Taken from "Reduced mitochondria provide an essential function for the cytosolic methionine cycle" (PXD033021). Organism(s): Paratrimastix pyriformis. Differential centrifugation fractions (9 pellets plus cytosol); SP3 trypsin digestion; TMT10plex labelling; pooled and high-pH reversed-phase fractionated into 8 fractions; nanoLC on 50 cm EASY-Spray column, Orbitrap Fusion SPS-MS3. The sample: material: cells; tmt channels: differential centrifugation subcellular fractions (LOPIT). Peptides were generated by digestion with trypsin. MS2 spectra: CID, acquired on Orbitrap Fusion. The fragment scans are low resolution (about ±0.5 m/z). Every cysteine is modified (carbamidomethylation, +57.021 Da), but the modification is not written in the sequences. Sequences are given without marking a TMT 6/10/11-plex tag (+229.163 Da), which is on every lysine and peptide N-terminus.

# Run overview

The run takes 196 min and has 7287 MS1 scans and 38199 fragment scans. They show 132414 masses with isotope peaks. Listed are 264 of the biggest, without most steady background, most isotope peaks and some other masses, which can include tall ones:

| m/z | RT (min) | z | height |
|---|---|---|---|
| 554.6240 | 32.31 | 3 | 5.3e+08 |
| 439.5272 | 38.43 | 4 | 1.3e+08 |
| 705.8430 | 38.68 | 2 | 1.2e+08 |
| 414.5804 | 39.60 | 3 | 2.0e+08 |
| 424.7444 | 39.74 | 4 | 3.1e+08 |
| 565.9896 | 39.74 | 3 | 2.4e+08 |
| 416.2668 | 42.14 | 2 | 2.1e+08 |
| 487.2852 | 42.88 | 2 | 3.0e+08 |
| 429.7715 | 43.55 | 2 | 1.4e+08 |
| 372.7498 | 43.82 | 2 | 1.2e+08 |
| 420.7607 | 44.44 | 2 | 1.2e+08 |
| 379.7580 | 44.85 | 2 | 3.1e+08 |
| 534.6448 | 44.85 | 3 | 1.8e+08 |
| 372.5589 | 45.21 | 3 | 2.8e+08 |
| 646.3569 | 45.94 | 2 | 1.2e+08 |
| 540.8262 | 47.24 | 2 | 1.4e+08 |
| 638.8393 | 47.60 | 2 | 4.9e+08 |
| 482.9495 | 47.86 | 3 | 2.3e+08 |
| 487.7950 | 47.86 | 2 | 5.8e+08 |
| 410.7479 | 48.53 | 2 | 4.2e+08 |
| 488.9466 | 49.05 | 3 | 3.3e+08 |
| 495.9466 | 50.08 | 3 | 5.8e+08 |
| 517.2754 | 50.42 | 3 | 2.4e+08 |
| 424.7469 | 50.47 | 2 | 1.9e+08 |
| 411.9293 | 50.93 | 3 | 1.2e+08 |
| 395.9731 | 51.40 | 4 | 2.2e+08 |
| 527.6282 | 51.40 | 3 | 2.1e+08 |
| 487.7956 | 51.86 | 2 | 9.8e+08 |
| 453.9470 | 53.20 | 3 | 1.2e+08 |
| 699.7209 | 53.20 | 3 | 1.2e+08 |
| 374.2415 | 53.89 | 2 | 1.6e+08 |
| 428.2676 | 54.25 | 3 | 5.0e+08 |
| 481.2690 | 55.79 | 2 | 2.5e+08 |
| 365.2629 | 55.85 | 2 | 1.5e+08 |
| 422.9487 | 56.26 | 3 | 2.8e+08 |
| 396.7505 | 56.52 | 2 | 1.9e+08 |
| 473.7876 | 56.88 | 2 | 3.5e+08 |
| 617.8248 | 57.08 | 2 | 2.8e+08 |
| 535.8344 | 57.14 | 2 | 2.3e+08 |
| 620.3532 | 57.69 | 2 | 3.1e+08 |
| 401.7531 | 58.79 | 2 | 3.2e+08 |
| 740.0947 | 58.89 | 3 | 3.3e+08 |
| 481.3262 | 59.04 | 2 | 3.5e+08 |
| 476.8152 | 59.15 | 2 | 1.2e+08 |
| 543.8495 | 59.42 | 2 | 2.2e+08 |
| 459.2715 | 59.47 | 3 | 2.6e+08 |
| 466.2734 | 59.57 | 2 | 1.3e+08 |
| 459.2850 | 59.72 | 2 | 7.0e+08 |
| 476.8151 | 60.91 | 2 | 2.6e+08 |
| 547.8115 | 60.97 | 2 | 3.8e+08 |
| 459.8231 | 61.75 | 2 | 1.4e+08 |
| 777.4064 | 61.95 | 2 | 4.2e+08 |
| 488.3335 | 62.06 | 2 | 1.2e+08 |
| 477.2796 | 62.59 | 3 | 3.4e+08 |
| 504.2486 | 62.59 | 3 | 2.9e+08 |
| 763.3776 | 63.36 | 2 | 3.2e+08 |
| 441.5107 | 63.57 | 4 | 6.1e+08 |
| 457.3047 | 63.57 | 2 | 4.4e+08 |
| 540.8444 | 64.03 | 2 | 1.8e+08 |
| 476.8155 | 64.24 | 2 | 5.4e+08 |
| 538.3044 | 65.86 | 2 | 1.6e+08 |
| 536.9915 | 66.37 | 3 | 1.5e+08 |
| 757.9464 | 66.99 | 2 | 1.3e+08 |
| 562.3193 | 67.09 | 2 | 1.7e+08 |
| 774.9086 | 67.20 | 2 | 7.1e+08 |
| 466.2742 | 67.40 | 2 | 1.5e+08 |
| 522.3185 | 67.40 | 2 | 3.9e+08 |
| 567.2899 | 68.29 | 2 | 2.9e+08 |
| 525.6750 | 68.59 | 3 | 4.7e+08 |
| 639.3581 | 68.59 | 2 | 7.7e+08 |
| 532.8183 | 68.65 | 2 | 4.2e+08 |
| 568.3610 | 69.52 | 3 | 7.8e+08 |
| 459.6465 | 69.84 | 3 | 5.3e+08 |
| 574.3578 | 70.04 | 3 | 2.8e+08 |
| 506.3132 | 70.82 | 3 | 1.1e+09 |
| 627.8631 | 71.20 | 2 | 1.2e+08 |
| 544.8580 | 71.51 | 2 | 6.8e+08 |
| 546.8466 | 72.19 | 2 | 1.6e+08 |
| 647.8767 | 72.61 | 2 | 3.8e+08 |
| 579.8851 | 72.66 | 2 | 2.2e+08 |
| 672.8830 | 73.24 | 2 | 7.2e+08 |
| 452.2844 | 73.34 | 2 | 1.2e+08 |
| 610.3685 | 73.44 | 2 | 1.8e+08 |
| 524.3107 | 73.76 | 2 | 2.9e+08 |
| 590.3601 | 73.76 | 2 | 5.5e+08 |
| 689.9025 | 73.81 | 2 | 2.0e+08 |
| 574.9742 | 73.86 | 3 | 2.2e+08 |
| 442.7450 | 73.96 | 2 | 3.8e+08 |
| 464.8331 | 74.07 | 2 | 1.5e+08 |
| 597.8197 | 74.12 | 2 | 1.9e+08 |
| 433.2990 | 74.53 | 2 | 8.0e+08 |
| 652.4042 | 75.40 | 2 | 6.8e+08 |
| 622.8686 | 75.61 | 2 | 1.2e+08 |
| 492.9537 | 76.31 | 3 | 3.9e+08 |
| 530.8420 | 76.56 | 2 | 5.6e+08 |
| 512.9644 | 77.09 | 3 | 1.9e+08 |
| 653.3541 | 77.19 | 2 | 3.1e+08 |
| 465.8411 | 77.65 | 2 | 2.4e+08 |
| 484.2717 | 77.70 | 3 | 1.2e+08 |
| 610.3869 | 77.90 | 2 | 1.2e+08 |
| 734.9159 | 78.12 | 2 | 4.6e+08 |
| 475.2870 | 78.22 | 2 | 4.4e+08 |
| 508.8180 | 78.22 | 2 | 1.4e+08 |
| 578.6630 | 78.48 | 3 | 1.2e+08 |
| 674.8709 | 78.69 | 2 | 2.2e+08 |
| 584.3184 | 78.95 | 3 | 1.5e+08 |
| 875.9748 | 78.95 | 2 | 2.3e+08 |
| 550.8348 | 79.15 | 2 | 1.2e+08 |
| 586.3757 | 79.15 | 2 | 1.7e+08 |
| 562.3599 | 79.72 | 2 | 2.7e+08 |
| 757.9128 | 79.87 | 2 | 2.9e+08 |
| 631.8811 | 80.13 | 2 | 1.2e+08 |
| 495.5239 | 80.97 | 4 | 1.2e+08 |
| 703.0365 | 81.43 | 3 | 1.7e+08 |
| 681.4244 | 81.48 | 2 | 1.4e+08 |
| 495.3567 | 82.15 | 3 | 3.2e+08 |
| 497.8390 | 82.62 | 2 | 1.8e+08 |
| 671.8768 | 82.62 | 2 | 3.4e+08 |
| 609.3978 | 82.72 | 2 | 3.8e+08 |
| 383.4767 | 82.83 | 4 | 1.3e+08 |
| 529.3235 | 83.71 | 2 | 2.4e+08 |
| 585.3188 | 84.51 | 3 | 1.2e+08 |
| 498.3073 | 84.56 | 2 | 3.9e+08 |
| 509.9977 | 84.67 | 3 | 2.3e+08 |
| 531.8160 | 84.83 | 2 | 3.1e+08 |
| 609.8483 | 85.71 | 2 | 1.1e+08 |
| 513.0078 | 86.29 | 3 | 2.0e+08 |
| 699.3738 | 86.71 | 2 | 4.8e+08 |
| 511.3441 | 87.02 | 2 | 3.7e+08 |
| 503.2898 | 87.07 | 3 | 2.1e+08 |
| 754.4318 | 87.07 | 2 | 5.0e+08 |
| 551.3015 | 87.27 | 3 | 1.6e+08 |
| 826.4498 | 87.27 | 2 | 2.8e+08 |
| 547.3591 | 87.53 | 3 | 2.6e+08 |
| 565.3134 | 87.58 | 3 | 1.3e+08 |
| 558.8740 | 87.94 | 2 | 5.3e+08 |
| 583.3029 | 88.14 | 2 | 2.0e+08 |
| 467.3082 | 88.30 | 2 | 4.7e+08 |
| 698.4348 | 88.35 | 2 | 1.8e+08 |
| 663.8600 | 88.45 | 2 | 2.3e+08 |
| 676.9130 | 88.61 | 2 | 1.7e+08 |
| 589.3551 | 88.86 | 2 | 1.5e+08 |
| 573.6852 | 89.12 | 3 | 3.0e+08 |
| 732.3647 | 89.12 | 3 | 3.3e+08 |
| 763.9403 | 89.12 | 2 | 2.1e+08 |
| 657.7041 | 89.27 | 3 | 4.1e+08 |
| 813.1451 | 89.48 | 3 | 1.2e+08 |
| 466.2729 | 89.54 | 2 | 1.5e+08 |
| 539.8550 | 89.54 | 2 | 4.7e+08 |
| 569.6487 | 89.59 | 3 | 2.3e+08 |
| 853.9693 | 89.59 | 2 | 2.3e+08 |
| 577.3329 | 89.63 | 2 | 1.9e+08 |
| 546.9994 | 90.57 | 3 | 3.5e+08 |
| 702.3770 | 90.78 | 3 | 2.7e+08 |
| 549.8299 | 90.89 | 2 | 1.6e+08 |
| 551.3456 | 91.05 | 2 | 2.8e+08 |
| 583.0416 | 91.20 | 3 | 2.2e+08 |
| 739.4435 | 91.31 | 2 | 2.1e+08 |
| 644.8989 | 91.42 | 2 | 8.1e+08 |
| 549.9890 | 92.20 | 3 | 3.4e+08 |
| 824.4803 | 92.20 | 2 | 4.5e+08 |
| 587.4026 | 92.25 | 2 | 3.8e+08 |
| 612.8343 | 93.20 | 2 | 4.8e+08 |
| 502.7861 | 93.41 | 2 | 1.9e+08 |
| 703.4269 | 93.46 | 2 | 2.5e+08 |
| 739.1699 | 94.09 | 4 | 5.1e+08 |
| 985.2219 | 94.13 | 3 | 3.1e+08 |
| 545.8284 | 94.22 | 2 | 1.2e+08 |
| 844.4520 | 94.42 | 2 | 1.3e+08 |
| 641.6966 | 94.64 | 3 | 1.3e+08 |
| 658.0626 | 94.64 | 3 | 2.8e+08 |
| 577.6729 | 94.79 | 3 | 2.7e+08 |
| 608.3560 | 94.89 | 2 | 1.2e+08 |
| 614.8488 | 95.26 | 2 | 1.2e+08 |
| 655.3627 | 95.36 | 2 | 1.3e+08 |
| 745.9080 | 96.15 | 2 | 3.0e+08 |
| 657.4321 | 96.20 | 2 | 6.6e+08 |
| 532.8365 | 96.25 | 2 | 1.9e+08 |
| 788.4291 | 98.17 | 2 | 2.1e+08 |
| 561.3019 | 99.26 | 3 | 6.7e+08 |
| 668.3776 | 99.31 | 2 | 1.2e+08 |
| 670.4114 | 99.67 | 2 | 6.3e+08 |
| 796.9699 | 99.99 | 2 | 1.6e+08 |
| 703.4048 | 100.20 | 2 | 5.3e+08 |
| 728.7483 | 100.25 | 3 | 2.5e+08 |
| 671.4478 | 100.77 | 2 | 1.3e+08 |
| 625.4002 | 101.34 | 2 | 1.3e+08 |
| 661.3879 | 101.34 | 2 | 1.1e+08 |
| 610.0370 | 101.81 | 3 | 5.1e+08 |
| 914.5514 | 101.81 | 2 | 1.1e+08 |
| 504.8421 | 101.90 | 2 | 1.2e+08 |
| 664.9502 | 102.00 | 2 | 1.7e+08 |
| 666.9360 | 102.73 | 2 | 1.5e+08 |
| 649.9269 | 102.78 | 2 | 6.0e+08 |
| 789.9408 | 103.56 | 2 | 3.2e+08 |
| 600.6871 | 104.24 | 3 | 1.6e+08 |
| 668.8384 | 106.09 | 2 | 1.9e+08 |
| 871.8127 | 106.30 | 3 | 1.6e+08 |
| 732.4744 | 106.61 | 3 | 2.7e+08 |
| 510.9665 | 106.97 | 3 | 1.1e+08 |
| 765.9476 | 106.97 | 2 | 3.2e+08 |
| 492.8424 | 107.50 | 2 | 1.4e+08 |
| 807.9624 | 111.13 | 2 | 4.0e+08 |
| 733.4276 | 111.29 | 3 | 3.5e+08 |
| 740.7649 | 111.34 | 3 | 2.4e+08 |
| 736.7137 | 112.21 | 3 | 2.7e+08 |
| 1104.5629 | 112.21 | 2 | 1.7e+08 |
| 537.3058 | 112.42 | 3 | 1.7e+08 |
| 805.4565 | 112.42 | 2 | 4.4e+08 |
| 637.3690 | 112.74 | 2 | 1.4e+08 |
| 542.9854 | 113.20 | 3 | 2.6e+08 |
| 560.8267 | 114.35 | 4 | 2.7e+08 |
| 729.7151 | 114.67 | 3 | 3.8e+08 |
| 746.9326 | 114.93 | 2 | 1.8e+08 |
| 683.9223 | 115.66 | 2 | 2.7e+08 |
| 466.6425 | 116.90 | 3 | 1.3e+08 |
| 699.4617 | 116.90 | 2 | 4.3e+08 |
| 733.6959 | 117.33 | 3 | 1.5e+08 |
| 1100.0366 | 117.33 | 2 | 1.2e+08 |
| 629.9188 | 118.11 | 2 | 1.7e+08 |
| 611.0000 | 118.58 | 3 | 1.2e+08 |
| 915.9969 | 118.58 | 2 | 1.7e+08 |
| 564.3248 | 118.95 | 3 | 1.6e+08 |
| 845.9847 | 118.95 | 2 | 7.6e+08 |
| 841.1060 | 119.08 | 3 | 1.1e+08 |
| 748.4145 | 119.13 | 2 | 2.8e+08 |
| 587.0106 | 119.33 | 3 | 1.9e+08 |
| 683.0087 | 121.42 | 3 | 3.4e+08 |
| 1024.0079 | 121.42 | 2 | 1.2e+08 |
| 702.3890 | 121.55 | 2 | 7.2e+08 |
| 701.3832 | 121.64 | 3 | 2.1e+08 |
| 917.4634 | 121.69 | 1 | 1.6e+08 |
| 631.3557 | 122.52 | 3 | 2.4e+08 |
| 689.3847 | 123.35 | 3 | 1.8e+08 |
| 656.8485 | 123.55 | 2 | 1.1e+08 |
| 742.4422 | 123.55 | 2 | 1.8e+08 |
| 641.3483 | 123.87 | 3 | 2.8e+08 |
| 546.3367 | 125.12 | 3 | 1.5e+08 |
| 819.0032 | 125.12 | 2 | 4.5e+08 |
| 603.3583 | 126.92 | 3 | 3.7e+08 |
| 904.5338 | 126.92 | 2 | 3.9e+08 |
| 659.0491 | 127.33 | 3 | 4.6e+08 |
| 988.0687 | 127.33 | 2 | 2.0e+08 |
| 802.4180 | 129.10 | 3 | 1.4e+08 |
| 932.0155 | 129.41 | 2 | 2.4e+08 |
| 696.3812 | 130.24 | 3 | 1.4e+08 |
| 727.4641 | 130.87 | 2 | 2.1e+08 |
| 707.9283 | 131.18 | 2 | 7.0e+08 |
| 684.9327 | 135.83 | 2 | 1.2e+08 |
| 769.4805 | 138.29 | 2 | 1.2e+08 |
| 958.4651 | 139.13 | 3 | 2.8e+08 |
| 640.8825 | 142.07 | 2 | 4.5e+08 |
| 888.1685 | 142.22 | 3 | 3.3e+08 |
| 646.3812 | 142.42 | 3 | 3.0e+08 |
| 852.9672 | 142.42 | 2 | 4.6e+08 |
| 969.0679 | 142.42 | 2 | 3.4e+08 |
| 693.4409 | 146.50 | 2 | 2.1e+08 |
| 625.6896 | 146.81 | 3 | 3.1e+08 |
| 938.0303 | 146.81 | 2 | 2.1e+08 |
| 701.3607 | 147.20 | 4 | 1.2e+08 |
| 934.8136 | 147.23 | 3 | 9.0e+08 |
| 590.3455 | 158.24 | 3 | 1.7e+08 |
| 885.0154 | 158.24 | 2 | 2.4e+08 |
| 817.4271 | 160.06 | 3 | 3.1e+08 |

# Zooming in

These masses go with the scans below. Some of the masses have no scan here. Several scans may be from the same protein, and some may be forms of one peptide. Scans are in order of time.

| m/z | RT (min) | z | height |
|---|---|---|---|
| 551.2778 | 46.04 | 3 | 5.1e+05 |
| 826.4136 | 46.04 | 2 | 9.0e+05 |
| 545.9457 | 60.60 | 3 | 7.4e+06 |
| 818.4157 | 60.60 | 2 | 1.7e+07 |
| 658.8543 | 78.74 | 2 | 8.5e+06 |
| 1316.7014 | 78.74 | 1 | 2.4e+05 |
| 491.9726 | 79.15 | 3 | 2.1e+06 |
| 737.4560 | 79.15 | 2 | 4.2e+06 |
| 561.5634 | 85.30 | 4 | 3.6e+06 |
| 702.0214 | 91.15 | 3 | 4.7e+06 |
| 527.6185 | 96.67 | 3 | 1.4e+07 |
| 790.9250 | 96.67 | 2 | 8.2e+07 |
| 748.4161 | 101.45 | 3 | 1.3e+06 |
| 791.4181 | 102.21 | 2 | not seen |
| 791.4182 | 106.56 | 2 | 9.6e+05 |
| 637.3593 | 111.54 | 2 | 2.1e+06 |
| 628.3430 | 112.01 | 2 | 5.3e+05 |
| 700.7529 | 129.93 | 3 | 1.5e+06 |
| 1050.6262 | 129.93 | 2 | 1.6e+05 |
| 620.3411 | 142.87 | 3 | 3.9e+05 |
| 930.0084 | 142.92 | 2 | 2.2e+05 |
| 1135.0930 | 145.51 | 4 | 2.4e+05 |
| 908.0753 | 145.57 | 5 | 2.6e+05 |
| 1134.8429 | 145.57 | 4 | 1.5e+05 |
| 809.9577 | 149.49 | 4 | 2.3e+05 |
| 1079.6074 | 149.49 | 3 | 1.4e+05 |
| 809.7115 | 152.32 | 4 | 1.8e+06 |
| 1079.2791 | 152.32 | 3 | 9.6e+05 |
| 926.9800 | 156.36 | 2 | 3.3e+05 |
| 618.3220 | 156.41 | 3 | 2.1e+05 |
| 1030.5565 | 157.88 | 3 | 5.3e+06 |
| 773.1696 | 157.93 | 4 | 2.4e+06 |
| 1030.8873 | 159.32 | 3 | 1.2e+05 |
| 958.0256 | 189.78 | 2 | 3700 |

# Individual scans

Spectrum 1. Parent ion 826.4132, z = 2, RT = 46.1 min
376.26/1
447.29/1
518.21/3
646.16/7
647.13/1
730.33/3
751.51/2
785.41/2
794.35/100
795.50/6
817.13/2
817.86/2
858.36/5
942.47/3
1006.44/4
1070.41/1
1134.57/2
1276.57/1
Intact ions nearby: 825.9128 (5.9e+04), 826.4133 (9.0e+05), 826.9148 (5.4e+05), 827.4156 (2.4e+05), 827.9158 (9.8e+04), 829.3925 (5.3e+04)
Peptide candidates:
1. CGAQPDM(ox)EAAK: 0.99
Peak labels:
y1: 376.26
y2: 447.29
y5: 794.35
y7: 1006.44
b4: 646.16
b6: 858.36
b10: 1276.57
b4 iso1: 647.13
y5 iso1: 795.50

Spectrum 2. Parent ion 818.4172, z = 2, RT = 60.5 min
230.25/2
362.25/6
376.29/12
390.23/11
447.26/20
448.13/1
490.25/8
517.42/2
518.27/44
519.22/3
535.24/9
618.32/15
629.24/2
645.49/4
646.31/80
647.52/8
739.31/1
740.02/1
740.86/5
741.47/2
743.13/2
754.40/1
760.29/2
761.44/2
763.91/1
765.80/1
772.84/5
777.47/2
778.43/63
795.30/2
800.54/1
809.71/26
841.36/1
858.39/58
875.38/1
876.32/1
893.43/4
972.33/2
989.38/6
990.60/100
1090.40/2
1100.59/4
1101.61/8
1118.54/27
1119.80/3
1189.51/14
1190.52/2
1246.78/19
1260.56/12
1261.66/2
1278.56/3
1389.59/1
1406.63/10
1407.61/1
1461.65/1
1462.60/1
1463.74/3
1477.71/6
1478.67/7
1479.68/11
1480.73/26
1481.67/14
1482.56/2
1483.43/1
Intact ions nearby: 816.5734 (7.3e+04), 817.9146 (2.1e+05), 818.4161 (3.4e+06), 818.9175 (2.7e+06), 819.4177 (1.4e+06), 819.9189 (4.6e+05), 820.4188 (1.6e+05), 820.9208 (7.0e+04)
Relative to scan 1, the neutral mass is about 15.99 Da lighter. Recurring here: scan 1's b4, b6 and y1. Shifted by that mass: scan 1's b10 to 1260.56, y5 to 778.43, y7 to 990.60.
Peptide candidates:
1. CGAQPDMEAAK: 0.99
Peak labels:
y1: 376.29
y5: 778.43
y6: 893.43
y7: 990.60
y8: 1118.54
y10: 1246.78
b1: 390.23
b4: 646.31
b6: 858.39
b7: 989.38
b10: 1260.56
y8-NH3: 1101.61
b7-NH3: 972.33
a1: 362.25
a3: 490.25
a4: 618.32
b2 or y2: 447.26
b3 or y3: 518.27
b9 or y9: 1189.51
precursor-H2O++: 809.71
b10 iso1: 1261.66

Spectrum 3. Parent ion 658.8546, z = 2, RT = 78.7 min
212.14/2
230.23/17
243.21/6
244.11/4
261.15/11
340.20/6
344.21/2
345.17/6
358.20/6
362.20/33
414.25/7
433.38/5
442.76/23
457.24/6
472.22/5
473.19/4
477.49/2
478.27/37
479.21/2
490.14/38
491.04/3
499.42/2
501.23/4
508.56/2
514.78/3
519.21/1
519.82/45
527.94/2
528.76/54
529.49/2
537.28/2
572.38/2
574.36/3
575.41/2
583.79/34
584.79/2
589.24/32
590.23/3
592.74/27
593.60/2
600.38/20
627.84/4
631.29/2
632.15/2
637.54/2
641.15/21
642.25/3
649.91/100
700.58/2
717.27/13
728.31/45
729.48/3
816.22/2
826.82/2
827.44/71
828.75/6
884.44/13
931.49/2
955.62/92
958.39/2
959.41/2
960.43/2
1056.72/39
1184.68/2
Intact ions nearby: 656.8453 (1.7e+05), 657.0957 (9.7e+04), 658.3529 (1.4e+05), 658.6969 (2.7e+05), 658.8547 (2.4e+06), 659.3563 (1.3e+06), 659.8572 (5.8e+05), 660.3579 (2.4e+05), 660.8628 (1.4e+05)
Peptide candidates:
1. GVDVQVGATQN: 0.99
Peak labels:
y2: 261.15
y3: 362.20
y4: 433.38
y5: 490.14
y6: 589.24
y7: 717.27
y9: 931.49
b3: 501.23
b4: 600.38
b5: 728.31
b6: 827.44
b7: 884.44
b8: 955.62
b9: 1056.72
b10: 1184.68
y2-H2O: 243.21
y3-H2O: 344.21
y3-NH3: 345.17
y5-H2O: 472.22
a2: 358.20
precursor-H2O++: 649.91
y5 iso1: 491.04
y6 iso1: 590.23
b5 iso1: 729.48

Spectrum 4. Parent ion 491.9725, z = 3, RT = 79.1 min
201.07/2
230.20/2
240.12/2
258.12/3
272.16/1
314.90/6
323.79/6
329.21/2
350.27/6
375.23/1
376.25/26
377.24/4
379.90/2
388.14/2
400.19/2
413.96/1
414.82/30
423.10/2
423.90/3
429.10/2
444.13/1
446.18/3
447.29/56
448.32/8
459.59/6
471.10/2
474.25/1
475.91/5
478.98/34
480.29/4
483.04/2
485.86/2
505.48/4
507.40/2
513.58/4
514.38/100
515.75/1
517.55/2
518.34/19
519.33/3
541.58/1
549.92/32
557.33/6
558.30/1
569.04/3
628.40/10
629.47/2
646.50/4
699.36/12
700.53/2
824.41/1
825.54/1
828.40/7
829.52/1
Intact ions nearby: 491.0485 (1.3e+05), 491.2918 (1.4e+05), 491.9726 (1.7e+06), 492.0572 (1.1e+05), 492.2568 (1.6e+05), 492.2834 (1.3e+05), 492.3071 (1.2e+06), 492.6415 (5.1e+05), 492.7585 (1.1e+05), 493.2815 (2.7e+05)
Peptide candidates:
1. TLIAAEQAAK: 0.99
Peak labels:
y1: 376.25
y2: 447.29
y3: 518.34
y4: 646.50
y4++: 323.79
y5++: 388.14
y6++: 423.90
b3: 557.33
b4: 628.40
b5: 699.36
b5++: 350.27
b7++: 478.98
b8++: 514.38
b9++: 549.92
b6++ or y6-H2O++: 414.82
y1 iso1: 377.24
y2 iso1: 448.32
y3 iso1: 519.33
b3 iso1: 558.30
b4 iso1: 629.47
b5 iso1: 700.53

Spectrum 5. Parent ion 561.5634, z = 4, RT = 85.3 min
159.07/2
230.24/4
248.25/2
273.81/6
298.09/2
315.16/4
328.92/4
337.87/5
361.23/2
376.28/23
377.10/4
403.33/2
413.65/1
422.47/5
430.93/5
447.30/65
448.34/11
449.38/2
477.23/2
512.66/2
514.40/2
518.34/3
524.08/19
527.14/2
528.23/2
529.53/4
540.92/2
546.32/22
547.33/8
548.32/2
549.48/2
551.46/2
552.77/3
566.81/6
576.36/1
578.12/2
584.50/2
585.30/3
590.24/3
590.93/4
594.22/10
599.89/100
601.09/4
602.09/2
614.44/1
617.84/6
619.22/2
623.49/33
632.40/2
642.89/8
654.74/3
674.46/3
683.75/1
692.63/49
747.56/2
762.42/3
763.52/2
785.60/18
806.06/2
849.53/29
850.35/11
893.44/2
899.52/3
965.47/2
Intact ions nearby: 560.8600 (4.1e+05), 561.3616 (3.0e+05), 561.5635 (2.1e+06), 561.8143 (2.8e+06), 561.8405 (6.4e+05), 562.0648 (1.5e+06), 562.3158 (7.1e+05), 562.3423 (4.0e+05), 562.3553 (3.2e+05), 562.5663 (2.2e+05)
Peptide candidates:
1. NHLTGQFQEVWQVAK: 0.99
Peak labels:
y1: 376.28
y2: 447.30
y3: 546.32
y3++: 273.81
y4: 674.46
y4++: 337.87
y5++: 430.93
b3: 594.22
b9++: 642.89
b10++: 692.63
b11++: 785.60
b12++: 849.53
y8-H2O++ or b13+++: 599.89
y1 iso1: 377.10
y2 iso1: 448.34
y3 iso1: 547.33

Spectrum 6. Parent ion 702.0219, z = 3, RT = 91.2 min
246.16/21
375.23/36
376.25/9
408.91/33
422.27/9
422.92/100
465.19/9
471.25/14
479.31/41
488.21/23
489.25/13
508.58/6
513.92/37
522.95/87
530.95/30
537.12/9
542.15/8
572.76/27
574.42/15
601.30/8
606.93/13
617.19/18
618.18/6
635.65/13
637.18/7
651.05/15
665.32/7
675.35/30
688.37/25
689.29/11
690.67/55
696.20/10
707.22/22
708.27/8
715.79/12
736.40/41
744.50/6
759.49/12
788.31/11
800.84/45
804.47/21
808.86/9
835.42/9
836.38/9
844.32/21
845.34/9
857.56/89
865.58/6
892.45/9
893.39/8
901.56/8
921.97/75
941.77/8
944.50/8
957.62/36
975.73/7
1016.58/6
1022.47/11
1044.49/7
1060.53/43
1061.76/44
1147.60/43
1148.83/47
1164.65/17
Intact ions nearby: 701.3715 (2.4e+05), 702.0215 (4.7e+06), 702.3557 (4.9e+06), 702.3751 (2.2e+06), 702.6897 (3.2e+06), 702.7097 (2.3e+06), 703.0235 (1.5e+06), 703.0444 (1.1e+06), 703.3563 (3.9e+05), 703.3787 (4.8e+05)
Peptide candidates:
1. CTTDHISPAGPWLTYR: 0.90
Peak labels:
y6: 835.42
y7: 892.45
y9: 1060.53
y9++: 530.95
y10: 1147.60
y10++: 574.42
b4: 707.22
b5: 844.32
b5++: 422.92
b6++: 479.31
b7: 1044.49
b7++: 522.95
b9++: 606.93
b10++: 635.65
a7: 1016.58
precursor-H2O+++: 696.20
b4 iso1: 708.27
b5 iso1: 845.34

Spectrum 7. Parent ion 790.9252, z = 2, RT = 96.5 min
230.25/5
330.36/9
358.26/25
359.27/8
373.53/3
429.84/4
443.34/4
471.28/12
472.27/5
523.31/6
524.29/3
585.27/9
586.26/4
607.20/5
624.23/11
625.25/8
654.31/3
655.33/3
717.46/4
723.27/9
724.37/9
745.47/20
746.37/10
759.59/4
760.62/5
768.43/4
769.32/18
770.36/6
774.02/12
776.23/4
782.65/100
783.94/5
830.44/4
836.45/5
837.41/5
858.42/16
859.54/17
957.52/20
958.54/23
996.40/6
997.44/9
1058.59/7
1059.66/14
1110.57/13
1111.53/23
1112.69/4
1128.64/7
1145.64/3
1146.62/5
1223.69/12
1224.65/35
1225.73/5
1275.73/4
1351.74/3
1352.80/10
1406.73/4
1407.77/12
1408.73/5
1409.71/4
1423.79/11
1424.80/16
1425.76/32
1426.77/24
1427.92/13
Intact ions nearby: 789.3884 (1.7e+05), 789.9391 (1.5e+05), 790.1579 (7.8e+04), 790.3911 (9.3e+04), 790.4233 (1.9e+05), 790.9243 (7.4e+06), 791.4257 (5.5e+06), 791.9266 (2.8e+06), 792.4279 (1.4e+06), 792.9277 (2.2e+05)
Peptide candidates:
1. QLNCIVTSFNR: 0.99
Peak labels:
y4: 523.31
y5: 624.23
y6: 723.27
y7: 836.45
y8: 996.40
y9: 1110.57
y10: 1223.69
b1: 358.26
b2: 471.28
b3: 585.27
b4: 745.47
b5: 858.42
b6: 957.52
b7: 1058.59
b8: 1145.64
b10: 1406.73
y5-NH3: 607.20
b8-NH3: 1128.64
b9-NH3: 1275.73
a1: 330.36
a2: 443.34
a4: 717.46
a5: 830.44
b1 iso1: 359.27
b2 iso1: 472.27
y4 iso1: 524.29
b3 iso1: 586.26
b4 iso1: 746.37

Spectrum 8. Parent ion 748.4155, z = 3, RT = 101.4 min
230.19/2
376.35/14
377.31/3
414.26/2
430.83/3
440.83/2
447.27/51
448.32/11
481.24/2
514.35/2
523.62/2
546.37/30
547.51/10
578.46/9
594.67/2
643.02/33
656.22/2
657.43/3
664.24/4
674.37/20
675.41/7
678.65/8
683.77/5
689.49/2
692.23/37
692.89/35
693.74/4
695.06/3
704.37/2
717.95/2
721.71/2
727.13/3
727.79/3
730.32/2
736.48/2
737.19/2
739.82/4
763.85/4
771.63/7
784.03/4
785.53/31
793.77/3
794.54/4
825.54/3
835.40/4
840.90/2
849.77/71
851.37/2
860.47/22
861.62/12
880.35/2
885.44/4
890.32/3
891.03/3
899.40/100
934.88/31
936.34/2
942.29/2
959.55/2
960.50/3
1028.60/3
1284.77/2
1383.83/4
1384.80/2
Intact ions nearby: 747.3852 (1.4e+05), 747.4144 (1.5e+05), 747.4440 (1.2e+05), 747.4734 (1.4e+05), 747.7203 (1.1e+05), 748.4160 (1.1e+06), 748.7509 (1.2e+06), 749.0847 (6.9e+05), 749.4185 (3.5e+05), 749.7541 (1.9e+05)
Same neutral mass as scan 5, at another charge, but 16 min later. The peaks in common include that scan's b10++, b11++, b12++, y1, y2, y3, y4 and y5++.
Peptide candidates:
1. NHLTGQFQEVWQVAK: 0.99
Peak labels:
y1: 376.35
y2: 447.27
y3: 546.37
y4: 674.37
y5: 860.47
y5++: 430.83
y6: 959.55
y12++: 825.54
b2: 481.24
b6++: 440.83
b7++: 514.35
b8++: 578.46
b9: 1284.77
b9++: 643.02
b10: 1383.83
b10++: 692.23
b11++: 785.53
b12++: 849.77
b13++: 899.40
b14++: 934.88
y4-NH3: 657.43
y1 iso1: 377.31
y2 iso1: 448.32
y3 iso1: 547.51
y4 iso1: 675.41
y5 iso1: 861.62
b10 iso1: 1384.80

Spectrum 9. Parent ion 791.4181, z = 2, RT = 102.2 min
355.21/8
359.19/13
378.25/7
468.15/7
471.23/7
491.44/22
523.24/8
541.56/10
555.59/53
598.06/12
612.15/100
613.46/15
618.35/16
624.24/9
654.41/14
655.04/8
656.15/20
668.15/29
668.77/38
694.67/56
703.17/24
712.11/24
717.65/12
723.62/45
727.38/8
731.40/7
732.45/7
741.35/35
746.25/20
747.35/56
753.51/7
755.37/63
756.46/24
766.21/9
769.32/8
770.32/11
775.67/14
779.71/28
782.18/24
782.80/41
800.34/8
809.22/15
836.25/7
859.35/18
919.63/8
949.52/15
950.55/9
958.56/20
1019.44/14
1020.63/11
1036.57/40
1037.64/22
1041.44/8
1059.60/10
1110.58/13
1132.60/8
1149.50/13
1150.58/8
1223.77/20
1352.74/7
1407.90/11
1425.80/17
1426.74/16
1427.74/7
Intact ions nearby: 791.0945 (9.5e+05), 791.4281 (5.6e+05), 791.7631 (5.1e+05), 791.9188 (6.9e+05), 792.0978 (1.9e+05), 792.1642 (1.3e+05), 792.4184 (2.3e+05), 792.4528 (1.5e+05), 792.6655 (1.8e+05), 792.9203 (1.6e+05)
Relative to scan 7, this peptide measures about 0.99 Da heavier. Recurring here: that scan's y4, y5, y6, y7, y9 and y10.
Peptide candidates:
1. Q(deam)LNCIVTSFNR: 0.99
Peak labels:
y4: 523.24
y5: 624.24
y6: 723.62
y7: 836.25
y9: 1110.58
y9++: 555.59
y10: 1223.77
y10++: 612.15
b1: 359.19
b4: 746.25
b5: 859.35
b6: 958.56
b7: 1059.60
b10: 1407.90
b7-H2O: 1041.44
precursor-H2O++: 782.80

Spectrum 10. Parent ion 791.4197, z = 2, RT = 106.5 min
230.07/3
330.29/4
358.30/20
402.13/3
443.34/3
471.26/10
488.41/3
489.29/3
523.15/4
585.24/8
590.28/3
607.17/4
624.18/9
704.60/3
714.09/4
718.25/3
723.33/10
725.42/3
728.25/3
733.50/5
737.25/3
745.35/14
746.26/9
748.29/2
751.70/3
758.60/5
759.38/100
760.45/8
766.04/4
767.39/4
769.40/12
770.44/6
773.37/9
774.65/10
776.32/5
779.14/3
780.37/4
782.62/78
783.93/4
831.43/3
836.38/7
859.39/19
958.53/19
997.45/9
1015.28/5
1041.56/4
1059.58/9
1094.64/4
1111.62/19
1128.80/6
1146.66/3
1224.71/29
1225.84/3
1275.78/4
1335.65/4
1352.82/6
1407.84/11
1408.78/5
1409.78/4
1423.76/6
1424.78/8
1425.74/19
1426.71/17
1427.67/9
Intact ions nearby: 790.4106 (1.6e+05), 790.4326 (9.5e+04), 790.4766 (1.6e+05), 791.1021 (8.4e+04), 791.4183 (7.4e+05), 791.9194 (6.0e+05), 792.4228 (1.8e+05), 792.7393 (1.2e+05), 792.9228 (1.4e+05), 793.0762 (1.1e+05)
Peptide candidates: none found

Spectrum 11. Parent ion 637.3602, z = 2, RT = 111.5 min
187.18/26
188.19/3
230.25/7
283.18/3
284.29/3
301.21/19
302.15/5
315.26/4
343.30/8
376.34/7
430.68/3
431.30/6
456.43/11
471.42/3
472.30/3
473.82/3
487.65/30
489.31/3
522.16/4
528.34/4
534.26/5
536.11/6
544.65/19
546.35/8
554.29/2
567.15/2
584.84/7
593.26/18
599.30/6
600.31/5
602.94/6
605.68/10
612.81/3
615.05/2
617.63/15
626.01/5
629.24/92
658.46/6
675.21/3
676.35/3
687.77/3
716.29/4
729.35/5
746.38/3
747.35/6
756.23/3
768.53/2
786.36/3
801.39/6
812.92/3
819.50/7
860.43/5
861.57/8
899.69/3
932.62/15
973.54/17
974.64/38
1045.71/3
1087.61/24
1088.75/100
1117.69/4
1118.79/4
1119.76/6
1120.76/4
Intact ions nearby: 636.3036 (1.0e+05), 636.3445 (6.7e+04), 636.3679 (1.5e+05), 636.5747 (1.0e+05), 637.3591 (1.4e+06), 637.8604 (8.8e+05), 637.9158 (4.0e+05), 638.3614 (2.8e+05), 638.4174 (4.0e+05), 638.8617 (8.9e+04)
Peptide candidates:
1. AAVQFNINPA: 0.99
Peak labels:
y2: 187.18
y5: 528.34
b3: 471.42
b4: 599.30
b5: 746.38
b6: 860.43
b8: 1087.61
y3-H2O: 283.18
y7-NH3: 786.36
b5-NH3: 729.35
b1 or y3: 301.21
y9 or b7: 973.54
precursor-NH3++: 629.24

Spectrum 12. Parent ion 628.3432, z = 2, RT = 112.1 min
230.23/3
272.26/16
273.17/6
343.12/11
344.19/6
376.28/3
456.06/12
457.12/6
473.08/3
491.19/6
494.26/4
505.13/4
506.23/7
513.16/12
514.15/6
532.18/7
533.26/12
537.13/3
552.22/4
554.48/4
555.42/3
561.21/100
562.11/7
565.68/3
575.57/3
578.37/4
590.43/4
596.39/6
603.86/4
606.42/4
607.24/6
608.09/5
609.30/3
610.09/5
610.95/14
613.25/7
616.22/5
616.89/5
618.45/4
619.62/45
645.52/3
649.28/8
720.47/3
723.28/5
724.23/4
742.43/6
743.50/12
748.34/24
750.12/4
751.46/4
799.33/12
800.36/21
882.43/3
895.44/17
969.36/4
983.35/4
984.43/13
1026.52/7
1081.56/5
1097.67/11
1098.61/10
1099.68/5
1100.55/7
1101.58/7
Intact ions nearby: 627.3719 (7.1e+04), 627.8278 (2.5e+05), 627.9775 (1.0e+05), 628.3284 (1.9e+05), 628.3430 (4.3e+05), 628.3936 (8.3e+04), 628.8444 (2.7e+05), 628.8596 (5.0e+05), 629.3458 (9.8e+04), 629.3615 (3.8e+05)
Peptide candidates:
1. GSGFAVFWR: 0.95
Peak labels:
y4: 607.24
y7: 882.43
y8: 969.36
b4: 578.37
b5: 649.28
b6: 748.34
b7: 895.44
b8: 1081.56
y2-H2O: 343.12
y3-NH3: 491.19
precursor-H2O++: 619.62

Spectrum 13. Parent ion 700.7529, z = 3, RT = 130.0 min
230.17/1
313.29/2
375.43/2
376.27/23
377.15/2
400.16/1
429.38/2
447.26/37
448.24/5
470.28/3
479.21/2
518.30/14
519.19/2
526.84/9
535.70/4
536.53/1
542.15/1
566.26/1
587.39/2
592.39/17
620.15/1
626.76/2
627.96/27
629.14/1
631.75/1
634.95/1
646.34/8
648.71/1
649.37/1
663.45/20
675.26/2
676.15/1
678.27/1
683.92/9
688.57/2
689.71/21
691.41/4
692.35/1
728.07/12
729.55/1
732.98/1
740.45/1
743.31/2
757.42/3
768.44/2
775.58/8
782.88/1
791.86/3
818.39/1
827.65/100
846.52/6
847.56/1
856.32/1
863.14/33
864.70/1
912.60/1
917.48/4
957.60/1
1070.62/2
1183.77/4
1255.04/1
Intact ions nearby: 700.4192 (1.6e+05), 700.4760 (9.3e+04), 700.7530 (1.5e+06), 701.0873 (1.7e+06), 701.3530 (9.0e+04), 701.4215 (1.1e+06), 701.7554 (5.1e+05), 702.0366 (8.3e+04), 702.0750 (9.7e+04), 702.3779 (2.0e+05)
Against scan 4, this peptide measures about 626.34 Da heavier. Shared peaks include scan 4's y1, y2, y3 and y4. Shifted by that mass, divided by the ion's charge: scan 4's b3 to 1183.77 (b10 here), b5++ to 663.45 (b12++ here), b7++ to 791.86 (b14++ here), b8++ to 827.65 (b15++ here), b9++ to 863.14 (b16++ here).
Peptide candidates:
1. INAGSALTLIAAEQAAK: 0.99
Peak labels:
y1: 376.27
y2: 447.26
y3: 518.30
y4: 646.34
y5: 775.58
y6: 846.52
y7: 917.48
b9: 1070.62
b9++: 535.70
b10: 1183.77
b10++: 592.39
b11++: 627.96
b12++: 663.45
b13++: 728.07
b14++: 791.86
b15++: 827.65
b16++: 863.14
y5-H2O: 757.42
b8-H2O++: 470.28
b9-H2O++: 526.84
y1 iso1: 377.15
y2 iso1: 448.24
y3 iso1: 519.19
y6 iso1: 847.56

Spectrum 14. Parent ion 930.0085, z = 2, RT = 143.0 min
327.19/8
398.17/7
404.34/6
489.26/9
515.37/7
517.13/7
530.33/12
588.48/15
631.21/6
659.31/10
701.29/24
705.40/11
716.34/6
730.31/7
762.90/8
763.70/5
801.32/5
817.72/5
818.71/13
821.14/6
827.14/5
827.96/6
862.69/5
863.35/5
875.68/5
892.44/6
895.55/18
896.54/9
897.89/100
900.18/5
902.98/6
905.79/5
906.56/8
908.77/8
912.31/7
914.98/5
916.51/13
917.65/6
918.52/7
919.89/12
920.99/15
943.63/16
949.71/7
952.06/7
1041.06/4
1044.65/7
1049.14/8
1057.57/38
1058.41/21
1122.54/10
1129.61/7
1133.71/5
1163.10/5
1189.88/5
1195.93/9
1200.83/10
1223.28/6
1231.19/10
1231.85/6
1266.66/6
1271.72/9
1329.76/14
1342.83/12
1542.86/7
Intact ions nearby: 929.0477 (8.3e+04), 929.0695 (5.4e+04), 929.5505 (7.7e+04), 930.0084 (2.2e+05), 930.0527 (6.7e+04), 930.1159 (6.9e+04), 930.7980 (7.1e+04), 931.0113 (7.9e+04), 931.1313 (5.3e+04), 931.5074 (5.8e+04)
Peptide candidates:
1. SSIAAAADQVADQ(deam)LLR: 0.95
Peak labels:
y4: 530.33
y6: 716.34
y8: 943.63
y10: 1129.61
y11: 1200.83
y12: 1271.72
y13: 1342.83
y15: 1542.86
b2: 404.34
b4: 588.48
b5: 659.31
b6: 730.31
b8: 916.51
b9: 1044.65
b12: 1329.76
a3: 489.26
precursor-H2O++: 920.99
b8 iso1: 917.65

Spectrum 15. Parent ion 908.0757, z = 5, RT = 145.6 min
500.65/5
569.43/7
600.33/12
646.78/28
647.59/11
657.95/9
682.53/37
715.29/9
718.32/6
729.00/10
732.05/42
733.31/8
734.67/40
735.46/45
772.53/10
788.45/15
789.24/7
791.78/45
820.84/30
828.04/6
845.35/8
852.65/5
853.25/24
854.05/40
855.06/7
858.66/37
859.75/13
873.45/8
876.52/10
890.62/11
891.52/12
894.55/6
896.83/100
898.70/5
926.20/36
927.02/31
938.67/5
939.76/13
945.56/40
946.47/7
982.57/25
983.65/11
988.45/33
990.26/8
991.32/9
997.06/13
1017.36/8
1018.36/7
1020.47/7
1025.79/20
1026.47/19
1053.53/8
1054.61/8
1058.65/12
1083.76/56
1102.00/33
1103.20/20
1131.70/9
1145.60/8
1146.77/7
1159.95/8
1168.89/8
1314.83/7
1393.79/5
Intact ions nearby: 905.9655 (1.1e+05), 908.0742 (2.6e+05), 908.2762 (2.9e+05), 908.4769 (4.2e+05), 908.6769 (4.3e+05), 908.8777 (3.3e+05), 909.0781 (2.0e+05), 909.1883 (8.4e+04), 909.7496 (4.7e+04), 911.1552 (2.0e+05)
Peptide candidates:
1. VAMQDATAQM(ox)AVLQFINSGLPQTAVPATVHCDHLIDAK: 0.85
2. anything else: 0.15
Peak labels:
y5: 788.45
y15++: 938.67
y19+++: 772.53
y20+++: 791.78
y22+++: 858.66
y24+++: 945.56
y26+++: 1025.79
y27+++: 1058.65
b6: 845.35
b8: 1017.36
b9: 1145.60
b11++: 682.53
b12++: 732.05
b15++: 926.20
b9 iso1: 1146.77

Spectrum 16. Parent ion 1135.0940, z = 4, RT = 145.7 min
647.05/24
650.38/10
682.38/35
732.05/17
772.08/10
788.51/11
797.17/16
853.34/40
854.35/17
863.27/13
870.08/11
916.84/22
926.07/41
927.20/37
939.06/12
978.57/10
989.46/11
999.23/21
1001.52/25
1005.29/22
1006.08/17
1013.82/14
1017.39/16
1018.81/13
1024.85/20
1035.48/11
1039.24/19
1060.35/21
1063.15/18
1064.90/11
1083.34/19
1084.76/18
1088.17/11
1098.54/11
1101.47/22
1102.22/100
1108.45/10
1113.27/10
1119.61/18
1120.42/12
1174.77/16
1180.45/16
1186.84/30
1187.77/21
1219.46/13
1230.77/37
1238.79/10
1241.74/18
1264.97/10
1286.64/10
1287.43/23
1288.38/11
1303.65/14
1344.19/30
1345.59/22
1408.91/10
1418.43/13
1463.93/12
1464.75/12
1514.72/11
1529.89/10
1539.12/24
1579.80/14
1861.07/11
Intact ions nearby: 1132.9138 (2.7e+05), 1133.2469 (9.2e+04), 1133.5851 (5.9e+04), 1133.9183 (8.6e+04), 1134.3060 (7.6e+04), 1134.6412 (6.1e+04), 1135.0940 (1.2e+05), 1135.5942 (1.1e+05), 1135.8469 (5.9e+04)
Peptide candidates:
1. VAMQDATAQM(ox)AVLQFINSGLPQTAVPATVHCDHLIDAK selected as M+1: 0.65
2. VAM(ox)QDATAQMAVLQFINSGLPQTAVPATVHCDHLIDAK selected as M+1: 0.20
3. anything else: 0.15
Peak labels (top candidate):
y5: 788.51
y13++: 853.34
y20++: 1186.84
y22++: 1287.43
y23++: 1344.19
b8: 1017.39
b11++: 682.38
b15++: 926.07
b26++: 1464.75
b11-H2O: 1345.59

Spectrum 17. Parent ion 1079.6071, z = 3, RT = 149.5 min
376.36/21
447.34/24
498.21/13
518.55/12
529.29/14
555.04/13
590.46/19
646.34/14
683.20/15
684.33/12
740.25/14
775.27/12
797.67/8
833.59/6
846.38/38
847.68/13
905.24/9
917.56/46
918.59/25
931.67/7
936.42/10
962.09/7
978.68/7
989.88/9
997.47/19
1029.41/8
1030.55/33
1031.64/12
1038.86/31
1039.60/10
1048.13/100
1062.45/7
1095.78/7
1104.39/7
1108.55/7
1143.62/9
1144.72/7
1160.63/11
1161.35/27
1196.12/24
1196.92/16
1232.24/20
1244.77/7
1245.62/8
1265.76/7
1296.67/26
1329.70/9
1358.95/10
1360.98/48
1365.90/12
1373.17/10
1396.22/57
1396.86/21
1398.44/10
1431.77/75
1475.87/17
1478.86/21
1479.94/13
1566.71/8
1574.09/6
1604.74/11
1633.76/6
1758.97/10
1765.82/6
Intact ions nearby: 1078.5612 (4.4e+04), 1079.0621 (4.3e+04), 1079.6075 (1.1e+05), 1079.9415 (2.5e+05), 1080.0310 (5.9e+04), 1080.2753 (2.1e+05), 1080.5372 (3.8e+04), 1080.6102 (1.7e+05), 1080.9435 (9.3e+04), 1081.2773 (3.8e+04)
Relative to scan 13, this peptide measures about 1136.56 Da heavier. Recurring here: that scan's y1, y2, y3, y4, y5, y6 and y7. Shifted by that mass, divided by the ion's charge: that scan's b9++ to 1104.39 (b19++ here), b10++ to 1160.63 (b20++ here), b11++ to 1196.12 (b21++ here), b13++ to 1296.67 (b23++ here), b15++ to 1396.22 (b25++ here).
Peptide candidates:
1. HTLNATQIAWIN(deam)AGSALTLIAAEQAAK: 0.90
Peak labels:
y1: 376.36
y2: 447.34
y3: 518.55
y4: 646.34
y5: 775.27
y6: 846.38
y7: 917.56
y8: 1030.55
y9: 1143.62
y10: 1244.77
y16: 1758.97
y17++: 936.42
y18++: 1029.41
b7++: 498.21
b8: 1108.55
b8++: 555.04
b9++: 590.46
b10: 1365.90
b11: 1478.86
b11++: 740.25
b12++: 797.67
b15++: 905.24
b17++: 997.47
b19++: 1104.39
b20++: 1160.63
b21++: 1196.12
b23++: 1296.67
b25++: 1396.22
b26++: 1431.77
b7-NH3: 978.68
b16-H2O++: 931.67
b18-H2O++: 1038.86
y7 iso1: 918.59
y8 iso1: 1031.64
y9 iso1: 1144.72
b11 iso1: 1479.94

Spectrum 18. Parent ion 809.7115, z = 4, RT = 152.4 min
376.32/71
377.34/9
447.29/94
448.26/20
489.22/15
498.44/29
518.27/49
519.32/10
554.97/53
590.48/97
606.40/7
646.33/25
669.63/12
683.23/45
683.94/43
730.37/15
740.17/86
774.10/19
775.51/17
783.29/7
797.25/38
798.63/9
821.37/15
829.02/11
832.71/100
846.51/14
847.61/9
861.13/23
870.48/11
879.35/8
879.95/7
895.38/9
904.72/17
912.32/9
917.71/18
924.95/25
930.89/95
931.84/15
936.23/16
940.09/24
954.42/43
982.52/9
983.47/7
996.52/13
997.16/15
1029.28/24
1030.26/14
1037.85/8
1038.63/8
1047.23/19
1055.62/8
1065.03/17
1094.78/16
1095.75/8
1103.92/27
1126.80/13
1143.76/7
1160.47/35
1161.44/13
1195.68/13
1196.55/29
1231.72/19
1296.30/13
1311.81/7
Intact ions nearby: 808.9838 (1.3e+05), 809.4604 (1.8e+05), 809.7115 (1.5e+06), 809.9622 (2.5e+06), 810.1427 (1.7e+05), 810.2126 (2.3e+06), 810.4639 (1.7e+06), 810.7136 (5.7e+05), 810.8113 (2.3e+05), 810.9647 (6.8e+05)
Relative to scan 17, this peptide measures about 0.98 Da lighter. Recurring here: that scan's y3, y4, y5, y6, y7, y9, y17++ and y18++.
Peptide candidates:
1. HTLNATQIAWINAGSALTLIAAEQAAK: 0.99
Peak labels:
y1: 376.32
y2: 447.29
y3: 518.27
y4: 646.33
y5: 775.51
y6: 846.51
y7: 917.71
y9: 1143.76
y16++: 879.35
y17++: 936.23
y18++: 1029.28
y19++: 1065.03
b7++: 498.44
b8++: 554.97
b9++: 590.48
b10++: 683.23
b11++: 740.17
b12++: 797.25
b13++: 832.71
b14++: 861.13
b15++: 904.72
b16++: 940.09
b17++: 996.52
b18++: 1047.23
b19++: 1103.92
b20++: 1160.47
b21++: 1195.68
y19-H2O++: 1055.62
b19-H2O++: 1094.78
y1 iso1: 377.34
y2 iso1: 448.26
y3 iso1: 519.32
y6 iso1: 847.61

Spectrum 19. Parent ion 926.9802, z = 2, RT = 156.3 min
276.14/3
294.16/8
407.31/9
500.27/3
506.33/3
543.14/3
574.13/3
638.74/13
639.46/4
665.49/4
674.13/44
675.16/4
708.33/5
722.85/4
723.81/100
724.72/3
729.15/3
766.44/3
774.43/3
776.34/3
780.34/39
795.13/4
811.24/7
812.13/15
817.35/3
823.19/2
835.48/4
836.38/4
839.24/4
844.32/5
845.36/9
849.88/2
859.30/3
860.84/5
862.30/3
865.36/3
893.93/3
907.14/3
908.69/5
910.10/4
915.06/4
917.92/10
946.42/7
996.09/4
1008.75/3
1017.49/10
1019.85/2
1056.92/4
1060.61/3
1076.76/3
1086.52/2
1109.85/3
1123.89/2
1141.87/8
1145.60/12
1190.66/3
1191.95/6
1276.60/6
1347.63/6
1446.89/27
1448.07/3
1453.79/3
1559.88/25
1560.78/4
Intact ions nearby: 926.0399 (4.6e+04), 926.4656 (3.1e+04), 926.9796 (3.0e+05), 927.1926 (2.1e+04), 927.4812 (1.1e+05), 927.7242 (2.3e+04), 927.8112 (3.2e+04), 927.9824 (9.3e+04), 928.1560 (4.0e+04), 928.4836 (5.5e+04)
Against scan 15, the neutral mass is about 2683.40 Da lighter. Shared peaks include scan 15's b6, b8 and b9.
Peptide candidates:
1. VAMQDATAQMAVLQF: 0.99
Peak labels:
y2: 294.16
y3: 407.31
y4: 506.33
y6: 708.33
y7: 836.38
y13: 1453.79
b5: 774.43
b6: 845.36
b7: 946.42
b8: 1017.49
b9: 1145.60
b10: 1276.60
b11: 1347.63
b12: 1446.89
b13: 1559.88
y2-H2O: 276.14
a6: 817.35
precursor-H2O++: 917.92
b12 iso1: 1448.07
b13 iso1: 1560.78

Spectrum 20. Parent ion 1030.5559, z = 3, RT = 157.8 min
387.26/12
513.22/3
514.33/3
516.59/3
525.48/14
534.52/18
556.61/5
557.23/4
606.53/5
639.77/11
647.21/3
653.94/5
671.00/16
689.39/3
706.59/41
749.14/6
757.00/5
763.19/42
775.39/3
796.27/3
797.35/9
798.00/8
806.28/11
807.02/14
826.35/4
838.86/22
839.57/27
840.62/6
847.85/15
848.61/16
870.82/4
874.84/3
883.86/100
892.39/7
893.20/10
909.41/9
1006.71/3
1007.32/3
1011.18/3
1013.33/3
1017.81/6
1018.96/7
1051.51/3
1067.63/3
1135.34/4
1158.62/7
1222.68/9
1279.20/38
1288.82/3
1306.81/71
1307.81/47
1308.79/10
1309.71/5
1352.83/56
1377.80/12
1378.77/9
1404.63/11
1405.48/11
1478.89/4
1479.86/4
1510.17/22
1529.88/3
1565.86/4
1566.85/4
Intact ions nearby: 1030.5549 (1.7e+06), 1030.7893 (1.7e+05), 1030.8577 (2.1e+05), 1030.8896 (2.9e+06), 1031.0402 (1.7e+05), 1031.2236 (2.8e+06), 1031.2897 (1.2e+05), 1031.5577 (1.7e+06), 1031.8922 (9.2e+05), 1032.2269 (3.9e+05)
Peptide candidates:
1. VLFTHVADVEALSTAPGTYLQLFPDR: 0.99
Peak labels:
y3: 387.26
y4: 534.52
y6: 775.39
y8: 1051.51
y11: 1306.81
y11++: 653.94
y12: 1377.80
y13: 1478.89
y14: 1565.86
b9++: 606.53
b10++: 671.00
b11++: 706.59
b12++: 763.19
y11-H2O: 1288.82
b18-H2O++: 1011.18
y24+++ or b15-H2O++: 883.86
y11 iso1: 1307.81
y12 iso1: 1378.77
y13 iso1: 1479.86
y14 iso1: 1566.85

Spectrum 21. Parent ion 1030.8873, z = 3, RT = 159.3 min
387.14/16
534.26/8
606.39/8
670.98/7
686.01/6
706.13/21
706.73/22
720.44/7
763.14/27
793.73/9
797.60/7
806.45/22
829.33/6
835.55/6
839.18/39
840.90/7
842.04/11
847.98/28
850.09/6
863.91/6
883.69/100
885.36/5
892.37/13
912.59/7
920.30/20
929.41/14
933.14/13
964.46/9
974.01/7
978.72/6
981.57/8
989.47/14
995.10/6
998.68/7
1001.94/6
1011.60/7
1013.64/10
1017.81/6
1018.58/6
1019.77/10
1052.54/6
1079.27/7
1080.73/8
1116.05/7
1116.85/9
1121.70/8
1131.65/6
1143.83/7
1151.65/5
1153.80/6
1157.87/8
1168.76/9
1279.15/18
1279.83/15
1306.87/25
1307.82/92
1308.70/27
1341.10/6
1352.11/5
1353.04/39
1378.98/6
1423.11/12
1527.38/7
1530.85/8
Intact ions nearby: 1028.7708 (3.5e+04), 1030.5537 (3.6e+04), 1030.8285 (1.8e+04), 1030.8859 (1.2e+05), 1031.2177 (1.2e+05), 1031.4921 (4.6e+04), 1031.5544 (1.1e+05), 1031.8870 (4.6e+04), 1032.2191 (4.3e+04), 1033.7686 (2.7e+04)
Compared with scan 20, this peptide measures about 0.99 Da heavier. Recurring here: scan 20's b10++, b11++, b12++, y3 and y4.
Peptide candidates:
1. VLFTHVADVEALSTAPGTYLQ(deam)LFPDR: 0.80
2. anything else: 0.20
Peak labels:
y3: 387.14
y4: 534.26
y8: 1052.54
y11: 1307.82
b10++: 670.98
b11++: 706.73
b12++: 763.14
b13++: 806.45
b15++: 892.37
b22++: 1279.15
b23++: 1353.04
b13-H2O++: 797.60
b14-H2O++: 847.98
b15-H2O++ or y24+++: 883.69
y11 iso1: 1308.70

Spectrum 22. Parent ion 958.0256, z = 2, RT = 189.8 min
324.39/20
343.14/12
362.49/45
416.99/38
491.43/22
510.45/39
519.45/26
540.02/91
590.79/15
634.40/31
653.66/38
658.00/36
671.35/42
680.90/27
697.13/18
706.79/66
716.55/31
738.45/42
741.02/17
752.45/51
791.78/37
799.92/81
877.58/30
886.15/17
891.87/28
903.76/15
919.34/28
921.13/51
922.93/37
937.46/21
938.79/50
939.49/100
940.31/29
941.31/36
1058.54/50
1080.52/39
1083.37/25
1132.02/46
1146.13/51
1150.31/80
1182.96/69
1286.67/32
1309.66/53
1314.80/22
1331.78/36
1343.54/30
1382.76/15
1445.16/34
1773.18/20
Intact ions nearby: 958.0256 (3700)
Peptide candidates: none found

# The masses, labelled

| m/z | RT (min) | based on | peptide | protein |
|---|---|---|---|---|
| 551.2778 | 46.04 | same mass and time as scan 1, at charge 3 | CGAQPDM(ox)EAAK | Aconitate hydratase, mitochondrial (A0ABQ8UQ67) |
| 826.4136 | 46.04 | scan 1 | CGAQPDM(ox)EAAK | Aconitate hydratase, mitochondrial (A0ABQ8UQ67) |
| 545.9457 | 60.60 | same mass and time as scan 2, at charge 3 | CGAQPDMEAAK | Aconitate hydratase, mitochondrial (A0ABQ8UQ67) |
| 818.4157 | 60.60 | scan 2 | CGAQPDMEAAK | Aconitate hydratase, mitochondrial (A0ABQ8UQ67) |
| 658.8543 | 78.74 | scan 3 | GVDVQVGATQN | Aconitate hydratase, mitochondrial (A0ABQ8UQ67) |
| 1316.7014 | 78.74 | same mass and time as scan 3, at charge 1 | GVDVQVGATQN | Aconitate hydratase, mitochondrial (A0ABQ8UQ67) |
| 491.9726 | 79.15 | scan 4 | TLIAAEQAAK | Aconitate hydratase, mitochondrial (A0ABQ8UQ67) |
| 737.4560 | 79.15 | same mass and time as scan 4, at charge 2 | TLIAAEQAAK | Aconitate hydratase, mitochondrial (A0ABQ8UQ67) |
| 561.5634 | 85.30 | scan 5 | NHLTGQFQEVWQVAK | Aconitate hydratase, mitochondrial (A0ABQ8UQ67) |
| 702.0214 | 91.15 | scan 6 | CTTDHISPAGPWLTYR | Aconitate hydratase, mitochondrial (A0ABQ8UQ67) |
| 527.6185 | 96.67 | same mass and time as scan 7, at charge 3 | QLNCIVTSFNR | Aconitate hydratase, mitochondrial (A0ABQ8UQ67) |
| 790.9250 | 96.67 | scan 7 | QLNCIVTSFNR | Aconitate hydratase, mitochondrial (A0ABQ8UQ67) |
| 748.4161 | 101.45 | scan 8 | NHLTGQFQEVWQVAK | Aconitate hydratase, mitochondrial (A0ABQ8UQ67) |
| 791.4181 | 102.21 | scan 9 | Q(deam)LNCIVTSFNR | Aconitate hydratase, mitochondrial (A0ABQ8UQ67) |
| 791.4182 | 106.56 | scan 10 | unassigned | - |
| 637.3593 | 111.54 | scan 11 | AAVQFNINPA | Aconitate hydratase, mitochondrial (A0ABQ8UQ67) |
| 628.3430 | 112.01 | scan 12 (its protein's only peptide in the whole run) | GSGFAVFWR | Membrane-bound O-acyltransferase family MBOAT protein (A0ABQ8UVV3) (rests on one peptide) |
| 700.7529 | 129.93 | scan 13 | INAGSALTLIAAEQAAK | Aconitate hydratase, mitochondrial (A0ABQ8UQ67) |
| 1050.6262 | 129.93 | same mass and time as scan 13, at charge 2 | INAGSALTLIAAEQAAK | Aconitate hydratase, mitochondrial (A0ABQ8UQ67) |
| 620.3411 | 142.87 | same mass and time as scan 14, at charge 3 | SSIAAAADQVADQ(deam)LLR | Aconitate hydratase, mitochondrial (A0ABQ8UQ67) |
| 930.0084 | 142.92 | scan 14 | SSIAAAADQVADQ(deam)LLR | Aconitate hydratase, mitochondrial (A0ABQ8UQ67) |
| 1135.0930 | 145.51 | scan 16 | VAMQDATAQM(ox)AVLQFINSGLPQTAVPATVHCDHLIDAK selected as M+1 (site uncertain) | Aconitate hydratase, mitochondrial (A0ABQ8UQ67) |
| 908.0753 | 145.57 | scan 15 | VAMQDATAQM(ox)AVLQFINSGLPQTAVPATVHCDHLIDAK | Aconitate hydratase, mitochondrial (A0ABQ8UQ67) |
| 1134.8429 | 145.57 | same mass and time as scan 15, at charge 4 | VAMQDATAQM(ox)AVLQFINSGLPQTAVPATVHCDHLIDAK | Aconitate hydratase, mitochondrial (A0ABQ8UQ67) |
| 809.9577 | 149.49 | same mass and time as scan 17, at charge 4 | HTLNATQIAWIN(deam)AGSALTLIAAEQAAK | Aconitate hydratase, mitochondrial (A0ABQ8UQ67) |
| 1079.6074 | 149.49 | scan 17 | HTLNATQIAWIN(deam)AGSALTLIAAEQAAK | Aconitate hydratase, mitochondrial (A0ABQ8UQ67) |
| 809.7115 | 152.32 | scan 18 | HTLNATQIAWINAGSALTLIAAEQAAK | Aconitate hydratase, mitochondrial (A0ABQ8UQ67) |
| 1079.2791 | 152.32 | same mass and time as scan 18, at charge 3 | HTLNATQIAWINAGSALTLIAAEQAAK | Aconitate hydratase, mitochondrial (A0ABQ8UQ67) |
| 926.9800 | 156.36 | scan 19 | VAMQDATAQMAVLQF | Aconitate hydratase, mitochondrial (A0ABQ8UQ67) |
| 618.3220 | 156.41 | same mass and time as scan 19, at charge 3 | VAMQDATAQMAVLQF | Aconitate hydratase, mitochondrial (A0ABQ8UQ67) |
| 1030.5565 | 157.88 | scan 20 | VLFTHVADVEALSTAPGTYLQLFPDR | Aconitate hydratase, mitochondrial (A0ABQ8UQ67) |
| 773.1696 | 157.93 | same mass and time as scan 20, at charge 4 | VLFTHVADVEALSTAPGTYLQLFPDR | Aconitate hydratase, mitochondrial (A0ABQ8UQ67) |
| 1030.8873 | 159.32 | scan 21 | VLFTHVADVEALSTAPGTYLQ(deam)LFPDR (uncertain) | Aconitate hydratase, mitochondrial (A0ABQ8UQ67), if the peptide is right |
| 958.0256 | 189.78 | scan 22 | unassigned | - |

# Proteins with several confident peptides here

- Scans 1, 2, 3, 4, 5, 6, 7, 8, 9, 11, 13, 14, 15, 16, 17, 18, 19 and 20: 13 peptides of Aconitate hydratase, mitochondrial (PAPYR_5378, A0ABQ8UQ67). These scans cover residues 45-119, 291-306, 445-455, 536-545, 576-591, 607-617, 629-643 and 751-777 of its 780 residues. Scan 21 may belong here too.